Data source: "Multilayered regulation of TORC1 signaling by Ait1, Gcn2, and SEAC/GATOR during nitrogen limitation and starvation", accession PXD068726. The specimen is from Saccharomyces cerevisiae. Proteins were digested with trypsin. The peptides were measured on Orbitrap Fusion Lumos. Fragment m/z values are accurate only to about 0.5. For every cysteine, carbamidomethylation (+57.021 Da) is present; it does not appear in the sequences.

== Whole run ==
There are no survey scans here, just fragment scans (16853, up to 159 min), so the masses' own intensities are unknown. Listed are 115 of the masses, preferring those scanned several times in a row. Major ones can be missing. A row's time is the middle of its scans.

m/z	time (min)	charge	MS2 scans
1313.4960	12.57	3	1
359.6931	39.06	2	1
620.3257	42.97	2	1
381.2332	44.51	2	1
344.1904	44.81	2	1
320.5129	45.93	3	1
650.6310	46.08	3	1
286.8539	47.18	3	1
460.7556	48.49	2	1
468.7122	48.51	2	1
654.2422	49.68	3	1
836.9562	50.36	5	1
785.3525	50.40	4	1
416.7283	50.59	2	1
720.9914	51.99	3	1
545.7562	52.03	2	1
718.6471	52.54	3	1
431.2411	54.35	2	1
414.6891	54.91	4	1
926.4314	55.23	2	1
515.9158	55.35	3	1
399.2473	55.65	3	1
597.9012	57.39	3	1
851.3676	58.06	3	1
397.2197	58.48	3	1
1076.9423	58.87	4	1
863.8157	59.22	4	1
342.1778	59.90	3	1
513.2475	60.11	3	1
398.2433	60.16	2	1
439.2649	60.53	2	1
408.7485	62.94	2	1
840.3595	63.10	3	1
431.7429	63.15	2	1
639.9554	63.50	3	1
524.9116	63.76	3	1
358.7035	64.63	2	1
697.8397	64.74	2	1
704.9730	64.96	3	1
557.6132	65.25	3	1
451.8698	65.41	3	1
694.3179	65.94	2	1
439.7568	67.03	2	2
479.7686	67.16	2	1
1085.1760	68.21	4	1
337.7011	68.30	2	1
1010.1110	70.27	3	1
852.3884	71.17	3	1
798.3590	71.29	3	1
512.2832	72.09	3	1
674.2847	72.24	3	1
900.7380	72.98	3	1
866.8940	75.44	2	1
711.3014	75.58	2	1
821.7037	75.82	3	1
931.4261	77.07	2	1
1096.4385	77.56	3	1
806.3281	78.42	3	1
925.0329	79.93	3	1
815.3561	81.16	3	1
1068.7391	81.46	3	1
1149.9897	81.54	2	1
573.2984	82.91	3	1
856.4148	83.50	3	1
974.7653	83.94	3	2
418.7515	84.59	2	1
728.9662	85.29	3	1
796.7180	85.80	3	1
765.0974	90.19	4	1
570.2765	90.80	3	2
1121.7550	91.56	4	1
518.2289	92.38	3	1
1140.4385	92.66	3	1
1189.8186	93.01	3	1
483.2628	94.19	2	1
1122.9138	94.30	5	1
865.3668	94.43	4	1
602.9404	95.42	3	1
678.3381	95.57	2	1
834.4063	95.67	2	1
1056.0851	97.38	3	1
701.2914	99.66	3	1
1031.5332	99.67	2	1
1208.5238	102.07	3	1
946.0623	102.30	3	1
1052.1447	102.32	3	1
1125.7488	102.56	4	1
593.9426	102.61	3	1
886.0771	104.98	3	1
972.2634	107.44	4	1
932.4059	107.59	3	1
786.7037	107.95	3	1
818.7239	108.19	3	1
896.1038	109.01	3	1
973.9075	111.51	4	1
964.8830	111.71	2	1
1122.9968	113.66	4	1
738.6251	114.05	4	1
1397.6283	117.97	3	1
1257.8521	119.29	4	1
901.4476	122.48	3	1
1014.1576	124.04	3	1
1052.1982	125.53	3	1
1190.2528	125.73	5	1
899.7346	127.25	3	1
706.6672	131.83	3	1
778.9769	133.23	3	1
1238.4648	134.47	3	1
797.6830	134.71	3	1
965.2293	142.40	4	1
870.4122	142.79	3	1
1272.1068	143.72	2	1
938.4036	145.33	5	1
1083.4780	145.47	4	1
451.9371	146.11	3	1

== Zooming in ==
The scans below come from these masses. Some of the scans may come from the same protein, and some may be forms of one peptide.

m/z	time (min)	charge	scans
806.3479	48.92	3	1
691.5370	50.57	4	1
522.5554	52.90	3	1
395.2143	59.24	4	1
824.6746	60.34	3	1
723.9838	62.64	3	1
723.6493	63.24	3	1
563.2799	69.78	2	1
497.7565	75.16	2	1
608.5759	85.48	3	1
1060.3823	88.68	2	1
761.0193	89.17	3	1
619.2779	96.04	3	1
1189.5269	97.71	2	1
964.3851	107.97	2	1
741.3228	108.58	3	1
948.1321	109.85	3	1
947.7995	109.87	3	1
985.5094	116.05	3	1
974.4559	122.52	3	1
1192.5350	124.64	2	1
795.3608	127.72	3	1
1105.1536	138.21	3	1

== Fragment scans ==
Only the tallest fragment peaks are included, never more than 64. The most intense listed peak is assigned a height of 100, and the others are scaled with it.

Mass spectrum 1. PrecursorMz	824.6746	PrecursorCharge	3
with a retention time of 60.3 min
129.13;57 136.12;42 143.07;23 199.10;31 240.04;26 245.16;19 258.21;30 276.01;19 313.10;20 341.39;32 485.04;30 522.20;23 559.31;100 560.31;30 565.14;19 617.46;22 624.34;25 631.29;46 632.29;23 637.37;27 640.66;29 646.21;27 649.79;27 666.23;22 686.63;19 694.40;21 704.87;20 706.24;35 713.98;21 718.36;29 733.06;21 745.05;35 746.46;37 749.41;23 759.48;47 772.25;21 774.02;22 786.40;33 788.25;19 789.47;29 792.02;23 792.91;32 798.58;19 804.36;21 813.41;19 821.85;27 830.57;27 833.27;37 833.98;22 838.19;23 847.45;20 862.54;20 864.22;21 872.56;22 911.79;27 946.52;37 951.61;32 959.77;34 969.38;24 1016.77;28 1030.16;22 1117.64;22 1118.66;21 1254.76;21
Suggested sequence: AADT[+79.9663]PET[+79.9663]SDAVHTEQKPEEEK
Certainty: 45%
Other contenders: AADT[+79.9663]PETS[+79.9663]DAVHTEQKPEEEK - 40%; AADTPET[+79.9663]S[+79.9663]DAVHTEQKPEEEK - 10%
Positional isomers that this scan does not fully resolve.
Protein: RNA polymerase II-associated protein 1 (PAF1, P38351)
Annotated peaks for the leading candidate:
ion	m/z
y1-H2O	129.13
b2	143.07
b3	258.21
y2	276.01
y9^2+	559.31
y5	631.29
y5 isotope	632.29
y6	759.48
b16-H3PO4^2+	872.56
y16^2+	969.38
y9	1117.64
y10	1254.76

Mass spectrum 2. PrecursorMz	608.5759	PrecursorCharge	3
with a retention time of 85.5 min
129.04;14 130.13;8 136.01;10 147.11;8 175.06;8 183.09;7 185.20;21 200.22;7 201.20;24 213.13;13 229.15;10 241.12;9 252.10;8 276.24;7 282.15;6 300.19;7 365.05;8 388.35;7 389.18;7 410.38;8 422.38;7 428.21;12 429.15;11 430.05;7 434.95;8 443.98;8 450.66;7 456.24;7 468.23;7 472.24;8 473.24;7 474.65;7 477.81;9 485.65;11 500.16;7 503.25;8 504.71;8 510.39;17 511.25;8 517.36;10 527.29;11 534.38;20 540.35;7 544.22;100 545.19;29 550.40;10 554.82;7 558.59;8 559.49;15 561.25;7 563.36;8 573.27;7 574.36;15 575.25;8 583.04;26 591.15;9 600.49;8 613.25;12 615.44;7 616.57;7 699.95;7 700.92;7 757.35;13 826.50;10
Suggested sequence: no peptide assigned

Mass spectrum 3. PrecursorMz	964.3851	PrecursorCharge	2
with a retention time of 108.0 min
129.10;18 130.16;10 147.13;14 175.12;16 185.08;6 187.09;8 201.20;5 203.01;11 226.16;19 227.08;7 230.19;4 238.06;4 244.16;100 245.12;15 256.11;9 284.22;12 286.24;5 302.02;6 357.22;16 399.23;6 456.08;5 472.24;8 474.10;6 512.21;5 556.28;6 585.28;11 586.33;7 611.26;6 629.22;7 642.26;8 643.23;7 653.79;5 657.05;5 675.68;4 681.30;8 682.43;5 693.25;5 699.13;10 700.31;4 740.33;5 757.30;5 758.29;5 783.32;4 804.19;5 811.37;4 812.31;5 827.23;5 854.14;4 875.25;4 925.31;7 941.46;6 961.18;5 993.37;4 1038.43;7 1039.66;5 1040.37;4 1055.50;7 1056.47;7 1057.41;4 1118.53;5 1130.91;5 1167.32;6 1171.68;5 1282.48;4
Suggested sequence: DSVDDNENS[+79.9663]DDGLDIPK
Certainty: 99%
Protein: Protein BFR2 (BFR2, Q06631)
Annotated peaks:
ion	m/z
y1-H2O	129.10
y1	147.13
a2	175.12
b2-H2O	185.08
b2	203.01
y2-H2O	226.16
y2	244.16
b3-H2O	284.22
b3	302.02
y3	357.22
b4-H2O	399.23
y4	472.24
y5	585.28
b6-NH3	629.22
y6	642.26
y12^2+	699.13
y7-NH3	740.33
y9-H3PO4	941.46
y10-H3PO4	1055.50
y11	1282.48

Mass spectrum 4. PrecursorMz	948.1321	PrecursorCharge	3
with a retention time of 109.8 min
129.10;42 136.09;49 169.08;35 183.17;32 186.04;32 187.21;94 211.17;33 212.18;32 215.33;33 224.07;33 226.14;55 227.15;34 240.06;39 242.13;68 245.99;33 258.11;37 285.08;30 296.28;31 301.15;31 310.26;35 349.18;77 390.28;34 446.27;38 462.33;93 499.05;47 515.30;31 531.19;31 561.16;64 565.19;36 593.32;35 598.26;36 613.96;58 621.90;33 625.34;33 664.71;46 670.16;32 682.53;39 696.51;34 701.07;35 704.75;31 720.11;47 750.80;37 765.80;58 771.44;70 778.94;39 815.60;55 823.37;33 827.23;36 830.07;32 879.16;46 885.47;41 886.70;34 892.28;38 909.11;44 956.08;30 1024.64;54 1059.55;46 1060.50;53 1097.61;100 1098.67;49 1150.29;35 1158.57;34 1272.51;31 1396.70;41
Suggested sequence: ATSVSTS[+79.9663]PKLEEQMNVSSNPIVLSDK at M+1
Certainty: 55%
Other contenders: ATS[+79.9663]VSTSPKLEEQMNVSSNPIVLSDK at M+1 - 10%; ATSVS[+79.9663]TSPKLEEQMNVSSNPIVLSDK at M+1 - 10%; ATSVST[+79.9663]SPKLEEQMNVSSNPIVLSDK at M+1 - 10%
Positional isomers that this scan does not fully resolve.
Protein: Protein STB3 (STB3, Q12427), if the peptide is right
Annotated peaks for the leading candidate:
ion	m/z
y1-H2O	129.10
b3-H2O	242.13
y3	349.18
b5	446.27
y4	462.33
y5	561.16
b13^2+	720.11
y7	771.44
y8	885.47
y10	1059.55
y11	1158.57

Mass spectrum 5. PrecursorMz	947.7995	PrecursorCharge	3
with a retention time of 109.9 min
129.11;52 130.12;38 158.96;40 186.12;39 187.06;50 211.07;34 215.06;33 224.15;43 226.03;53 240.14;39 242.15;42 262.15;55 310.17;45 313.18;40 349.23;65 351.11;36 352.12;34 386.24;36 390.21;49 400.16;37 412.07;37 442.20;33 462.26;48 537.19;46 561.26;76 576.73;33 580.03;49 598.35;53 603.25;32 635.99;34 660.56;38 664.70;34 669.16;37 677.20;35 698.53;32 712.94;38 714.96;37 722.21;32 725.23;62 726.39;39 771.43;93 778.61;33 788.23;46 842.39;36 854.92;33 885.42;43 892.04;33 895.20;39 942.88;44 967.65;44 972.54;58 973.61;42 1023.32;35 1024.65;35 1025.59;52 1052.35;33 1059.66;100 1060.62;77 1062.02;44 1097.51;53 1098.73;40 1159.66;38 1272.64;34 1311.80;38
Suggested sequence: ATSVSTS[+79.9663]PKLEEQMNVSSNPIVLSDK
Certainty: 35%
Other contenders: ATS[+79.9663]VSTSPKLEEQMNVSSNPIVLSDK - 25%; AT[+79.9663]SVSTSPKLEEQMNVSSNPIVLSDK - 15%; ATSVS[+79.9663]TSPKLEEQMNVSSNPIVLSDK - 10%
Positional isomers that this scan does not fully resolve.
Protein: Protein STB3 (STB3, Q12427)
Annotated peaks for the leading candidate:
ion	m/z
y1-H2O	129.11
b3-H2O	242.15
y2	262.15
y3	349.23
y4	462.26
y5	561.26
y7	771.43
b15^2+	842.39
y8	885.42
b16^2+	892.04
y9	972.54
y9 isotope	973.61
y10	1059.66
y10 isotope	1060.62
y12	1272.64

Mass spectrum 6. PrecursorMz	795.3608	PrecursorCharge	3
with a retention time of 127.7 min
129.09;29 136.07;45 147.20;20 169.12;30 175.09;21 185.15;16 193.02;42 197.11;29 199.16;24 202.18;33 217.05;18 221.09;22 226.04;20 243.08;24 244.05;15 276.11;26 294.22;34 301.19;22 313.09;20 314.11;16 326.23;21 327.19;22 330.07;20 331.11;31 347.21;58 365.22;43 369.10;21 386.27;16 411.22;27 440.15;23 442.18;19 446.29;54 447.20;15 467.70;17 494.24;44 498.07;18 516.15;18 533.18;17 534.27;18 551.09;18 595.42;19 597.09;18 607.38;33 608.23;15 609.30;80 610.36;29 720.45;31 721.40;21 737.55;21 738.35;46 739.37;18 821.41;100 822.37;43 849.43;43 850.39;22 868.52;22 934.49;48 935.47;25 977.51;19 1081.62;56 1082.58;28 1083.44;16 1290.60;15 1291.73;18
Suggested sequence: GYSENPVENSQFLT[+79.9663]EYVATR
Certainty: 98%
Protein: Mitogen-activated protein kinase SLT2/MPK1 (SLT2, Q00772)
Annotated peaks:
ion	m/z
imm. Y	136.07
y1	175.09
a2	193.02
b2	221.09
y2	276.11
y3	347.21
y7-H3PO4^2+	411.22
y4	446.29
y4 isotope	447.20
y8-H3PO4^2+	467.70
b5-H2O	533.18
b5	551.09
y5	609.30
y5 isotope	610.36
y6	738.35
y6 isotope	739.37
y7-H3PO4	821.41
y7-H3PO4 isotope	822.37
y15-H3PO4^2+	868.52
y8-H3PO4	934.49
y8-H3PO4 isotope	935.47
y9-H3PO4	1081.62
y10-NH3	1290.60

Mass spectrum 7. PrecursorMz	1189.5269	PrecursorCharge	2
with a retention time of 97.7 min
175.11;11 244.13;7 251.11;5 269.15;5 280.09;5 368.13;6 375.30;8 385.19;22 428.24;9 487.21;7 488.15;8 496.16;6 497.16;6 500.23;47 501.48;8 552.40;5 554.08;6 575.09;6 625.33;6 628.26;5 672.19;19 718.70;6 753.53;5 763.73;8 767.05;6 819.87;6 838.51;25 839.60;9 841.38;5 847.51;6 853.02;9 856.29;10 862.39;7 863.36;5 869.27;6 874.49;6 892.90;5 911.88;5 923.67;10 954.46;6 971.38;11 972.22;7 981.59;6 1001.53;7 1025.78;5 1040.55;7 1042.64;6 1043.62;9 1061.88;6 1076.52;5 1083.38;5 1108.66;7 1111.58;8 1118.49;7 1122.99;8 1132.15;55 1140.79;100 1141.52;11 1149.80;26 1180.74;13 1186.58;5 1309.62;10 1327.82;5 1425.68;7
Suggested sequence: RLDDGDS[+79.9663]DDENLDVNHIISR
Certainty: 99%
Protein: RNA polymerase II-associated protein 1 (PAF1, P38351)
Annotated peaks:
ion	m/z
y1	175.11
y2-H2O	244.13
b3-NH3	368.13
y3	375.30
b3	385.19
y4	488.15
b4	500.23
y5	625.33
b6	672.19
y7	838.51
y7 isotope	839.60
b8-H3PO4	856.29
y15-H3PO4^2+	862.39
b8	954.46
b9-H3PO4	971.38
b9-H3PO4 isotope	972.22
y19^2+	1111.58
p-H3PO4^2+	1140.79
y11	1309.62
b12	1425.68

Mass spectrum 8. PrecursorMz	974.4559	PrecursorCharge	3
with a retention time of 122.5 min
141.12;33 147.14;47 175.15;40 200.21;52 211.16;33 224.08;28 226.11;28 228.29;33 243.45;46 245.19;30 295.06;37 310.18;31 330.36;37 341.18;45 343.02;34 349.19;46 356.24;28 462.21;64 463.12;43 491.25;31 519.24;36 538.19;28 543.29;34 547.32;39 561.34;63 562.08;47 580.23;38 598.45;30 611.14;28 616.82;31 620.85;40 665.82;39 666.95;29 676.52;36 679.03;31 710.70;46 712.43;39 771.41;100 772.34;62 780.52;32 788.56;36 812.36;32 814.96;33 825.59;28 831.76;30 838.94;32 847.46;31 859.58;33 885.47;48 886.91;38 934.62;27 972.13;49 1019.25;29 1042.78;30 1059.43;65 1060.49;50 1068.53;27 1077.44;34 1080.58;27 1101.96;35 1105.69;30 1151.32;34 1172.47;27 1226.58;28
Suggested sequence: ATS[+79.9663]VSTS[+79.9663]PKLEEQMNVSSNPIVLSDK
Certainty: 25%
Other contenders: ATSVS[+79.9663]TS[+79.9663]PKLEEQMNVSSNPIVLSDK - 20%; AT[+79.9663]SVSTS[+79.9663]PKLEEQMNVSSNPIVLSDK - 15%; ATSVST[+79.9663]S[+79.9663]PKLEEQMNVSSNPIVLSDK - 10%
Positional isomers that this scan does not fully resolve.
Protein: Protein STB3 (STB3, Q12427), if the peptide is right
Annotated peaks for the leading candidate:
ion	m/z
y1	147.14
b4-H3PO4	341.18
y3	349.19
y4	462.21
y5	561.34
y7	771.41
y7 isotope	772.34
b14^2+	825.59
y8	885.47
b9 or b18^2+	1019.25
y10	1059.43
y10 isotope	1060.49
b21-NH3^2+ or b21-H2O^2+	1172.47

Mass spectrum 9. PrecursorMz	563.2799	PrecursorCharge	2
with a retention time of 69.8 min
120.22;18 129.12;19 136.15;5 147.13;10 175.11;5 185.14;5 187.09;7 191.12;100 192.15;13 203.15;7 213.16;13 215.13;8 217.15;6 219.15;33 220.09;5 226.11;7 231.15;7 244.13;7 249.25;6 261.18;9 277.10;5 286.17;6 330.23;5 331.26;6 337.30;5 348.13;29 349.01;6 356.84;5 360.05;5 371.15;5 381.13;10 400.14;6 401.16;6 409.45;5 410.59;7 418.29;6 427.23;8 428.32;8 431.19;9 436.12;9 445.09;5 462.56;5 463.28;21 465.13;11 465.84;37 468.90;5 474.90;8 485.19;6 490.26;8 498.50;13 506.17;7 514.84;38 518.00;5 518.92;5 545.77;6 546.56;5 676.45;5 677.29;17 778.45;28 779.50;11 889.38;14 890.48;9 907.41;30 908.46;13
Suggested sequence: AFETLTDSNK
Certainty: 99%
Protein: Zuotin (ZUO1, P32527)
Annotated peaks:
ion	m/z
imm. F	120.22
y1-H2O	129.12
y1	147.13
a2	191.12
b2	219.15
y2-NH3	244.13
y2	261.18
b3 or y3	348.13
b4-H2O	431.19
y4	463.28
y6	677.29
y7	778.45
y7 isotope	779.50
y8-H2O	889.38
y8-H2O isotope	890.48
y8	907.41
y8 isotope	908.46

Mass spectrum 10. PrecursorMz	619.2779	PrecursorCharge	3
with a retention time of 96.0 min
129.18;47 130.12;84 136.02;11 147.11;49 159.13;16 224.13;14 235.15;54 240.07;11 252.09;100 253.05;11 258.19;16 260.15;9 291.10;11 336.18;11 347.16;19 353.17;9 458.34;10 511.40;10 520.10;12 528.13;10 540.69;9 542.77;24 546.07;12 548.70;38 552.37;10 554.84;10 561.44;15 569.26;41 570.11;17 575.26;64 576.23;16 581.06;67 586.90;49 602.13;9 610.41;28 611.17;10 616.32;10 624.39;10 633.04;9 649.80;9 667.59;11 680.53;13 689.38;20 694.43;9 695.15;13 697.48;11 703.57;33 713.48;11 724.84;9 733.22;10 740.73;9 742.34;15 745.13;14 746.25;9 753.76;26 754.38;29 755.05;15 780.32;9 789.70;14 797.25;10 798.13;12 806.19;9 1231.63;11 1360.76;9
Suggested sequence: NHTWS[+79.9663]EFERIEAEK
Certainty: 99%
Protein: Zuotin (ZUO1, P32527)
Annotated peaks:
ion	m/z
y1-H2O	129.18
y1-NH3	130.12
y1	147.11
imm. W	159.13
a2	224.13
b2-NH3	235.15
b2	252.09
y2-H2O	258.19
b3-NH3	336.18
y3	347.16
b3	353.17
y8^2+	511.40
y13-H3PO4^3+	548.70
p-H3PO4^3+	586.90
y10-H3PO4^2+	610.41
y11-H3PO4^2+	703.57

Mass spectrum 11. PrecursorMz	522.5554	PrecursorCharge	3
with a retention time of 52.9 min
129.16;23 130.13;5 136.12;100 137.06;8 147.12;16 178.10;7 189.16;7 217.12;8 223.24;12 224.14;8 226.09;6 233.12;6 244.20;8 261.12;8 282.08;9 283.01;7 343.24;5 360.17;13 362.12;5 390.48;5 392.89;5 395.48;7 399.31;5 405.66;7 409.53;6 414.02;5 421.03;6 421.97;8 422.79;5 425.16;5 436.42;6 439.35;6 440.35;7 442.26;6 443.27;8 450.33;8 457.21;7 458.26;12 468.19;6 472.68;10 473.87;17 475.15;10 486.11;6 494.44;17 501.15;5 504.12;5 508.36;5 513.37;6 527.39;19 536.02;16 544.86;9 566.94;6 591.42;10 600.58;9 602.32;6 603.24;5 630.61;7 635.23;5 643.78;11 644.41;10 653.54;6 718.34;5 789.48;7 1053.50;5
Suggested sequence: YSETS[+79.9663]EADKDVNK
Certainty: 60%
Other contenders: YS[+79.9663]ETSEADKDVNK - 30%; YSET[+79.9663]SEADKDVNK - 10%
Positional isomers that this scan does not fully resolve.
Protein: Pescadillo homolog (NOP7, P53261)
Annotated peaks for the leading candidate:
ion	m/z
y1-H2O	129.16
imm. Y	136.12
y1	147.12
a2	223.24
b2-H2O	233.12
y2	261.12
y3	360.17
b3-H2O	362.12
y4-H2O	457.21
y4-NH3	458.26
y4	475.15
y9-H3PO4^2+	494.44
y10-H3PO4^2+	544.86
b11-H2O^2+	644.41
y6	718.34
y7	789.48

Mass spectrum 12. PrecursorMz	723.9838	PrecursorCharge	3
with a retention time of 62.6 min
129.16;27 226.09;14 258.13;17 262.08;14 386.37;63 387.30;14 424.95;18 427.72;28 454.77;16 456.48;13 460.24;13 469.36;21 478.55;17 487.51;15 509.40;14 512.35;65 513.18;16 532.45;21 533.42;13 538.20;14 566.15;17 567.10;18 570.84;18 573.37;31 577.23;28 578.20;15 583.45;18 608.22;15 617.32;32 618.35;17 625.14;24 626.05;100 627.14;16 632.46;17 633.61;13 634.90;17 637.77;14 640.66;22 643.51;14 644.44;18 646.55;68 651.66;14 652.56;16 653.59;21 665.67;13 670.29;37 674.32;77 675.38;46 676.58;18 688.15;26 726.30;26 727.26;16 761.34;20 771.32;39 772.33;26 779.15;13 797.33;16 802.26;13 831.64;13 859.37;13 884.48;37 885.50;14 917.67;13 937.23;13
Suggested sequence: TRDSITSSS[+79.9663]TTT[+79.9663]PPSSQQK at M+1
Certainty: 10%
Other contenders: TRDSITSS[+79.9663]STTT[+79.9663]PPSSQQK at M+1 - 10%; TRDSITSSST[+79.9663]TT[+79.9663]PPSSQQK at M+1 - 5%; T[+79.9663]RDSITSSSTTT[+79.9663]PPSSQQK at M+1 - 5%
Positional isomers that this scan does not fully resolve.
Protein: CTD kinase subunit gamma (CTK3, P46963), if the peptide is right
Annotated peaks for the leading candidate:
ion	m/z
b2	258.13
y7^2+	386.37
b4	460.24
b5	573.37
y5	577.23
y6 or b6	674.32
b7	761.34
y7	771.32

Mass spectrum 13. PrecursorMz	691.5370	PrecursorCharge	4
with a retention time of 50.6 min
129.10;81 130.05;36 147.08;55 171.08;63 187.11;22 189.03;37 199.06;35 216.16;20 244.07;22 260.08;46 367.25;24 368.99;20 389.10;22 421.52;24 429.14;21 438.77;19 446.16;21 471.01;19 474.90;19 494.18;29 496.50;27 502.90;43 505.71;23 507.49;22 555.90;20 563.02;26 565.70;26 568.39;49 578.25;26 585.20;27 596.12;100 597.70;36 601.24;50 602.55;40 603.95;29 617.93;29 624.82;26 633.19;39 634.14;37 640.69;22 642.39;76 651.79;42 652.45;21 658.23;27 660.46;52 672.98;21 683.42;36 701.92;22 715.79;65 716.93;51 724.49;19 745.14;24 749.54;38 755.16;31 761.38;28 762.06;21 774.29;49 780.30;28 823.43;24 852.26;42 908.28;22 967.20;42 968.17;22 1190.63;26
Suggested sequence: ESEGDSKTEGS[+79.9663]EQEGENEKDEEIK
Certainty: 75%
Other contenders: ESEGDSKT[+79.9663]EGSEQEGENEKDEEIK - 10%; ES[+79.9663]EGDSKTEGSEQEGENEKDEEIK - 5%; ESEGDS[+79.9663]KTEGSEQEGENEKDEEIK - 5%
Positional isomers that this scan does not fully resolve.
Protein: RNA polymerase II-associated protein 1 (PAF1, P38351)
Annotated peaks for the leading candidate:
ion	m/z
y1-H2O	129.10
y1	147.08
a2	189.03
y2	260.08
b7^2+	367.25
y3	389.10
y8^2+	502.90
y15^3+	601.24
y5	633.19
y11^2+	660.46
y12^2+	724.49
y19^3+ or b20^3+	749.54
y6	761.38
y14-H3PO4^2+	823.43
y10	1190.63

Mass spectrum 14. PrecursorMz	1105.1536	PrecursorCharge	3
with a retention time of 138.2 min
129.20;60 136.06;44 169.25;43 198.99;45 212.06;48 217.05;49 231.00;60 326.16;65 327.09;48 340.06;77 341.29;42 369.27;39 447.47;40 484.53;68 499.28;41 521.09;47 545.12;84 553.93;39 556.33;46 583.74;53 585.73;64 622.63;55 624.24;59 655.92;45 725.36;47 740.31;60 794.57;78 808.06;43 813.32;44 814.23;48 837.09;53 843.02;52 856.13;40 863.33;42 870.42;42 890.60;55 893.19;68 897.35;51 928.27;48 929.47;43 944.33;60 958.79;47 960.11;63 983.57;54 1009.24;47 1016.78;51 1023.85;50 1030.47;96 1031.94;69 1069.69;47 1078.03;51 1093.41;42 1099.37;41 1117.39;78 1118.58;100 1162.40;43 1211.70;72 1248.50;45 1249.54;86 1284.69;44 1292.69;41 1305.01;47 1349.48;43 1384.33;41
Suggested sequence: not identified

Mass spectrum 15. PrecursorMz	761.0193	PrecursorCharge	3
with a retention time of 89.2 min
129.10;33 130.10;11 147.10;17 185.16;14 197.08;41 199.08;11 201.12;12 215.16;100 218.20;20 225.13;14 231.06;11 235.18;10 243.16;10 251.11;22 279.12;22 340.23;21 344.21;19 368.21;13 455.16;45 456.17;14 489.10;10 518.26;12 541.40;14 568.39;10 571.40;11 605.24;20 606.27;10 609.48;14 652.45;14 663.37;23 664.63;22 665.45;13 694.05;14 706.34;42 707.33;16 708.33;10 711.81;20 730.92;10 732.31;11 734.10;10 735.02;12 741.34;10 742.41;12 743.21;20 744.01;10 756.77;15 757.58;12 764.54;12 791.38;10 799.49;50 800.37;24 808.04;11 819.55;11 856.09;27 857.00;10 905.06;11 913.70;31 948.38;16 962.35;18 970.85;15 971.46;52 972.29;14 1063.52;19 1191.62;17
Suggested sequence: EIDDLLS[+79.9663]SHKDEITSGNEAK
Certainty: 90%
Other contenders: EIDDLLSS[+79.9663]HKDEITSGNEAK - 10%
Positional isomers that this scan does not fully resolve.
Protein: Signal recognition particle receptor subunit alpha homolog (SRP101, P32916)
Annotated peaks for the leading candidate:
ion	m/z
y1-H2O	129.10
y1	147.10
y2-NH3	201.12
a2	215.16
y2	218.20
b2-H2O	225.13
b2	243.16
b3-H2O	340.23
b4-H2O	455.16
b4-H2O isotope	456.17
y5	518.26
y6	605.24
y6 isotope	606.27
y7	706.34
y7 isotope	707.33
y15-H3PO4^2+	799.49
y8	819.55
y16-H3PO4^2+	856.09
y16^2+	905.06
y17-H3PO4^2+	913.70
y9	948.38
y17^2+	962.35
y18-H3PO4^2+	971.46
y10	1063.52
y11	1191.62

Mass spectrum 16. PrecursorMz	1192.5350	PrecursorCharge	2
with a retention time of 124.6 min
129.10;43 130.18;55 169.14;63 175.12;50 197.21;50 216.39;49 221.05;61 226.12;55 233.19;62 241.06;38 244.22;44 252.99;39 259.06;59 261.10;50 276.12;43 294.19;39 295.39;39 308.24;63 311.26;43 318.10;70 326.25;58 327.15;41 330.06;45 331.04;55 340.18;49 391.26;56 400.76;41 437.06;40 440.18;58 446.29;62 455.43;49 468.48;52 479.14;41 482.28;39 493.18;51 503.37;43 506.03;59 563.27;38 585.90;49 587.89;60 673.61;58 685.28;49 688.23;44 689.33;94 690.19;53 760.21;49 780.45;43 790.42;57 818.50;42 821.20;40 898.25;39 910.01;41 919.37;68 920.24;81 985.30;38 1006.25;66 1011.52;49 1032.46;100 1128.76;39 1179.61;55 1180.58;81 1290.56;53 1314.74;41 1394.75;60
The same neutral mass as scan 6, at another charge, but 3 min earlier. A modification may sit on another residue here, which would move the fragments between the two sites. The peaks in common include scan 6's b2, y1, y2 and y4.
Suggested sequence: GYSENPVENSQFLTEY[+79.9663]VATR
Certainty: 98%
Protein: Mitogen-activated protein kinase SLT2/MPK1 (SLT2, Q00772)
Annotated peaks:
ion	m/z
y1	175.12
b2	221.05
y2	276.12
b3	308.24
b4	437.06
y4	446.29
y5	689.33
y5 isotope	690.19
y6	818.50
y7	919.37
y8	1032.46
y9	1179.61
y11	1394.75

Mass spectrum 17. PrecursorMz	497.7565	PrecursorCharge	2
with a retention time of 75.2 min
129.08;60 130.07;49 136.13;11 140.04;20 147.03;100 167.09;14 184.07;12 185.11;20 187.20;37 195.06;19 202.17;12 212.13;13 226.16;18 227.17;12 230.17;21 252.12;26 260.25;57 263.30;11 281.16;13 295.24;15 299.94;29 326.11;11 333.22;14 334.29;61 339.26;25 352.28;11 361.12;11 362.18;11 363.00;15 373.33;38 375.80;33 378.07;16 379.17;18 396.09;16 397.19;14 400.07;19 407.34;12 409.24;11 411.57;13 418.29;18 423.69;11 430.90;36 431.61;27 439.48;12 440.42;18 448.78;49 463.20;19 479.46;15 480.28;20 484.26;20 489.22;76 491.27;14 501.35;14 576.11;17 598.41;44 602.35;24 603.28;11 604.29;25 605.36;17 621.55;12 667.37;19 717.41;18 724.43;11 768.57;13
Suggested sequence: QTS[+79.9663]PQLLK
Certainty: 95%
Protein: Protein BIG1 (BIG1, P38813)
Annotated peaks:
ion	m/z
y1-H2O	129.08
y1	147.03
a2	202.17
b2-H2O	212.13
b2	230.17
y2	260.25
y5^2+	299.94
y6-H3PO4^2+	334.29
y3	373.33
b3-H2O	379.17
b3	397.19
p-H3PO4^2+	448.78
p-H2O^2+	489.22
y4	501.35
y5	598.41
b5-H2O	604.29
y6-H3PO4	667.37
y7-H3PO4	768.57

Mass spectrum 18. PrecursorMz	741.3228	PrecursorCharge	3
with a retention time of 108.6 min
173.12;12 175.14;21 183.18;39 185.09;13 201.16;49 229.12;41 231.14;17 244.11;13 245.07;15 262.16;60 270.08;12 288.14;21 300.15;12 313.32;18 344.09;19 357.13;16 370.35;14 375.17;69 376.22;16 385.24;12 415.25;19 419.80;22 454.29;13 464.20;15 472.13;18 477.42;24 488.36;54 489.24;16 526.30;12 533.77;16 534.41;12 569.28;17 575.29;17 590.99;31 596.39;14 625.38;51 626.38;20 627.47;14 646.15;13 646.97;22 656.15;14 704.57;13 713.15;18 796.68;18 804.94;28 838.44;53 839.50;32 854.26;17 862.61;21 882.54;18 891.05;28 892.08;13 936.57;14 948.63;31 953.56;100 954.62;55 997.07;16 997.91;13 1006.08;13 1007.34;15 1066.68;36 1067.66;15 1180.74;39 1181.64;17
Relative to scan 7, the neutral mass is about 156.09 Da lighter. The peaks in common include scan 7's y1, y3, y4, y5 and y7. Shifted by that mass: that scan's b3 to 229.12 (b2 here), b4 to 344.09 (b3 here).
Suggested sequence: LDDGDS[+79.9663]DDENLDVNHIISR
Certainty: 99%
Protein: RNA polymerase II-associated protein 1 (PAF1, P38351)
Annotated peaks:
ion	m/z
y1	175.14
a2	201.16
b2	229.12
y2-H2O	244.11
y2	262.16
y5^2+	313.32
b3	344.09
y6^2+	370.35
y3	375.17
y3 isotope	376.22
y7^2+	419.80
y8^2+	477.42
y4	488.36
y4 isotope	489.24
y9^2+	533.77
y10^2+	590.99
y5	625.38
y5 isotope	626.38
y12^2+	713.15
y14-H3PO4^2+	804.94
y7	838.44
y7 isotope	839.50
y15-H3PO4^2+	862.61
y16-H3PO4^2+	891.05
y17-H3PO4^2+	948.63
y8	953.56
y8 isotope	954.62
y18-H3PO4^2+	1006.08
y9	1066.68
y9 isotope	1067.66
y10	1180.74
y10 isotope	1181.64

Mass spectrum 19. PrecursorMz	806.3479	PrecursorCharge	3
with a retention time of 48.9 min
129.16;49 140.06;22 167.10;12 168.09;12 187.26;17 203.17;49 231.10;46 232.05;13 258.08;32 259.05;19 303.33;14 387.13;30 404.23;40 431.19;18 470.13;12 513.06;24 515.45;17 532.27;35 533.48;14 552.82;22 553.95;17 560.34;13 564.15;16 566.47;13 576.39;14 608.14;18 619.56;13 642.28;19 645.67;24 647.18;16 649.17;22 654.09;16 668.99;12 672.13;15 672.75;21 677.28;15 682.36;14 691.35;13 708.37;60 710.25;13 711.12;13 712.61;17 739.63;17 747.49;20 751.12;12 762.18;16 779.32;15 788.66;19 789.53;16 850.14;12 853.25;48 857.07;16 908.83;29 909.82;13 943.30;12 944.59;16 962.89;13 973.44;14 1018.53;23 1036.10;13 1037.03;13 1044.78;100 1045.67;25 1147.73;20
Suggested sequence: TEGS[+79.9663]EQEGENEKDEEIKQEK at M+1
Certainty: 90%
Protein: RNA polymerase II-associated protein 1 (PAF1, P38351)
Annotated peaks:
ion	m/z
y1-H2O	129.16
a2	203.17
b2	231.10
y3	404.23
y4	532.27
b13-H3PO4^2+	708.37
y13^2+	788.66
y14^2+	853.25
y8	1018.53
y18-H3PO4^2+	1044.78

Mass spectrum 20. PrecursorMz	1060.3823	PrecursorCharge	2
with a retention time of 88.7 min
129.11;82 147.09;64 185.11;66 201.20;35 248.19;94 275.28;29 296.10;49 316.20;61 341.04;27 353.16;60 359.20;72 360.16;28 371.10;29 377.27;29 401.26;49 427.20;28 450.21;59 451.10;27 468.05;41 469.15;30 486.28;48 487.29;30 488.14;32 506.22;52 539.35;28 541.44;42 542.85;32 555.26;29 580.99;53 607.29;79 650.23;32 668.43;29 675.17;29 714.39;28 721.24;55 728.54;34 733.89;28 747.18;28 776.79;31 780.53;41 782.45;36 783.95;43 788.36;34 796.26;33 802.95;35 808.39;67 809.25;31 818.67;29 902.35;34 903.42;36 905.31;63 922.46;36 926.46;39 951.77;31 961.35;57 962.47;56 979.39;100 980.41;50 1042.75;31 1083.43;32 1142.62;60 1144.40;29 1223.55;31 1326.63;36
Suggested sequence: NGES[+79.9663]DLS[+79.9663]DYGNSNTEETK
Certainty: 85%
Other contenders: NGESDLS[+79.9663]DY[+79.9663]GNSNTEETK - 10%
Positional isomers that this scan does not fully resolve.
Protein: Protein BFR2 (BFR2, Q06631)
Annotated peaks for the leading candidate:
ion	m/z
y1-H2O	129.11
y1	147.09
y2	248.19
y3	377.27
b4	468.05
y4	506.22
a5	555.26
y5	607.29
y6	721.24
y7	808.39
y7 isotope	809.25
y8	922.46
y9	979.39
y9 isotope	980.41
y10	1142.62

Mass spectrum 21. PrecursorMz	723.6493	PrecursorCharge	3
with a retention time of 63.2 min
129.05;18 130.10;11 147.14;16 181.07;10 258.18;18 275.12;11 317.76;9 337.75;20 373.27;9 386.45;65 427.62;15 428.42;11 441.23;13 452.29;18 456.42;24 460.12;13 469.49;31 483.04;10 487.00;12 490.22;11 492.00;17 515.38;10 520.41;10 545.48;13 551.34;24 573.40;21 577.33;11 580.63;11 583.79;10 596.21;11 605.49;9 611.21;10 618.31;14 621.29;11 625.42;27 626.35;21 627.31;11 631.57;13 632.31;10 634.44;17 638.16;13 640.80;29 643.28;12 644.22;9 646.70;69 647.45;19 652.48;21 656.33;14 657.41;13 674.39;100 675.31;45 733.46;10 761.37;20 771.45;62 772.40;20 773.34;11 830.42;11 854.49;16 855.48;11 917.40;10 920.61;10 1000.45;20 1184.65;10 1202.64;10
Suggested sequence: TRDSITSS[+79.9663]STTT[+79.9663]PPSSQQK
Certainty: 30%
Other contenders: TRDSITSSS[+79.9663]TTT[+79.9663]PPSSQQK - 20%; TRDSITSSST[+79.9663]TT[+79.9663]PPSSQQK - 15%; TRDSIT[+79.9663]SSSTTT[+79.9663]PPSSQQK - 10%
Positional isomers that this scan does not fully resolve.
Protein: CTD kinase subunit gamma (CTK3, P46963), if the peptide is right
Annotated peaks for the leading candidate:
ion	m/z
y1	147.14
b2	258.18
y2	275.12
b6^2+ or y6^2+	337.75
b3	373.27
y7^2+	386.45
y4	490.22
b5	573.40
y5	577.33
y11^2+	621.29
b6-H2O or y6-H2O	656.33
y6 or b6	674.39
a7	733.46
b7	761.37
y7	771.45
y7 isotope	772.40
b8-H3PO4	830.42
y8-H3PO4	854.49

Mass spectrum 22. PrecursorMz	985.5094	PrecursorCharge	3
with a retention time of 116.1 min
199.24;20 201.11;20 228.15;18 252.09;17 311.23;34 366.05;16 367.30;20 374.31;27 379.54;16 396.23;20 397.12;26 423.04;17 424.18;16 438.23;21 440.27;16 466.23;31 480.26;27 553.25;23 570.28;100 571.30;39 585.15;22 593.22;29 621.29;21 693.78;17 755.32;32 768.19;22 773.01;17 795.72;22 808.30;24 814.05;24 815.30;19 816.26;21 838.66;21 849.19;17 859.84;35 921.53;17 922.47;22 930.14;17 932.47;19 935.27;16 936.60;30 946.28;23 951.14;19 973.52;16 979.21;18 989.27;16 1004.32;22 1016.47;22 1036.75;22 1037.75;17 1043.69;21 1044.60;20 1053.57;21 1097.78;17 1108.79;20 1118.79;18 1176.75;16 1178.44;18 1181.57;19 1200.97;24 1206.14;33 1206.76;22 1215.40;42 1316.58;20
Suggested sequence: VEHNITNIDGATT[+79.9663]PPTAVASTTIPVNIK
Certainty: 45%
Other contenders: VEHNITNIDGAT[+79.9663]TPPTAVASTTIPVNIK - 15%; VEHNITNIDGATTPPT[+79.9663]AVASTTIPVNIK - 10%; VEHNITNIDGATTPPTAVAS[+79.9663]TTIPVNIK - 10%
Positional isomers that this scan does not fully resolve.
Protein: Protein STB3 (STB3, Q12427), if the peptide is right
Annotated peaks for the leading candidate:
ion	m/z
a2	201.11
b3	366.05
y3	374.31
b4	480.26
y5-NH3	553.25
y5	570.28
y5 isotope	571.30
b5	593.22
y15^2+	755.32
b7	808.30
b8	921.53
y10	1043.69
y23^2+	1181.57

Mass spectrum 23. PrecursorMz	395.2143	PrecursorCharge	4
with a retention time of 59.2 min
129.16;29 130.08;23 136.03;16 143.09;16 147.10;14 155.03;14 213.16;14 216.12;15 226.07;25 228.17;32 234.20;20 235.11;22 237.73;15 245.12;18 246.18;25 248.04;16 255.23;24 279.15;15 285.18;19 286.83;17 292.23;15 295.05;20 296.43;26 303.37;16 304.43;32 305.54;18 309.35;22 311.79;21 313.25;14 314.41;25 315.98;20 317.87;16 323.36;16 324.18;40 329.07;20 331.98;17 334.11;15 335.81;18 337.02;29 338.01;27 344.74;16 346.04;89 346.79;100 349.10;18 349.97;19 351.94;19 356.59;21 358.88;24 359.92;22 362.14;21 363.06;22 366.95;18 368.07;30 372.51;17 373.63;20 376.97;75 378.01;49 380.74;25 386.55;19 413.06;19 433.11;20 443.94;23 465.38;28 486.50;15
Suggested sequence: RSSIKPHT[+79.9663]PFISK
Certainty: 45%
Protein: Protein STB3 (STB3, Q12427), if the peptide is right
Annotated peaks:
ion	m/z
y1	147.10
y2	234.20

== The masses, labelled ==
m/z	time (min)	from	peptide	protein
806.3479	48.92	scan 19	TEGS[+79.9663]EQEGENEKDEEIKQEK at M+1	PAF1
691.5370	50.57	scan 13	ESEGDSKTEGS[+79.9663]EQEGENEKDEEIK (site uncertain)	PAF1
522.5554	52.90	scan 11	YSETS[+79.9663]EADKDVNK (site uncertain)	NOP7
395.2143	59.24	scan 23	RSSIKPHT[+79.9663]PFISK (only a guess)	STB3, if the peptide is right
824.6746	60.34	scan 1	AADT[+79.9663]PET[+79.9663]SDAVHTEQKPEEEK (site uncertain)	PAF1
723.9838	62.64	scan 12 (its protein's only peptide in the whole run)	TRDSITSSS[+79.9663]TTT[+79.9663]PPSSQQK at M+1 (only a guess)	CTK3, if the peptide is right (rests on one peptide)
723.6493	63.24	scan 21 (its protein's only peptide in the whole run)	TRDSITSS[+79.9663]STTT[+79.9663]PPSSQQK (only a guess)	CTK3, if the peptide is right (rests on one peptide)
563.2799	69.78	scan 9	AFETLTDSNK	ZUO1
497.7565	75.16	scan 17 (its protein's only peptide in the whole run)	QTS[+79.9663]PQLLK	BIG1 (rests on one peptide)
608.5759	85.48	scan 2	unassigned	-
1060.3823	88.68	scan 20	NGES[+79.9663]DLS[+79.9663]DYGNSNTEETK (site uncertain)	BFR2
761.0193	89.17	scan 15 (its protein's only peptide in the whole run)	EIDDLLS[+79.9663]SHKDEITSGNEAK (site uncertain)	SRP101 (rests on one peptide)
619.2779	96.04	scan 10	NHTWS[+79.9663]EFERIEAEK	ZUO1
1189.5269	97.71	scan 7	RLDDGDS[+79.9663]DDENLDVNHIISR	PAF1
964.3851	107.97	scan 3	DSVDDNENS[+79.9663]DDGLDIPK	BFR2
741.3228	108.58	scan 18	LDDGDS[+79.9663]DDENLDVNHIISR	PAF1
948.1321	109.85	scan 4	ATSVSTS[+79.9663]PKLEEQMNVSSNPIVLSDK at M+1 (uncertain)	STB3, if the peptide is right
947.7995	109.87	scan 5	ATSVSTS[+79.9663]PKLEEQMNVSSNPIVLSDK (site uncertain)	STB3
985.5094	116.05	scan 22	VEHNITNIDGATT[+79.9663]PPTAVASTTIPVNIK (only a guess)	STB3, if the peptide is right
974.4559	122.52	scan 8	ATS[+79.9663]VSTS[+79.9663]PKLEEQMNVSSNPIVLSDK (only a guess)	STB3, if the peptide is right
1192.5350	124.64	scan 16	GYSENPVENSQFLTEY[+79.9663]VATR	SLT2
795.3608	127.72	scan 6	GYSENPVENSQFLT[+79.9663]EYVATR	SLT2
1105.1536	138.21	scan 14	unassigned	-

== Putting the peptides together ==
- Scans 1, 7, 13, 18 and 19: 5 peptides of RNA polymerase II-associated protein 1 (PAF1, P38351). These scans cover residues 141-160, 378-404 and 419-439 of its 445 residues.
- Scans 3 and 20: 2 peptides of Protein BFR2 (BFR2, Q06631). These scans cover residues 38-55 and 371-387 of its 534 residues.
- Scans 9 and 10: 2 peptides of Zuotin (ZUO1, P32527). These scans cover residues 46-59 and 151-160 of its 433 residues.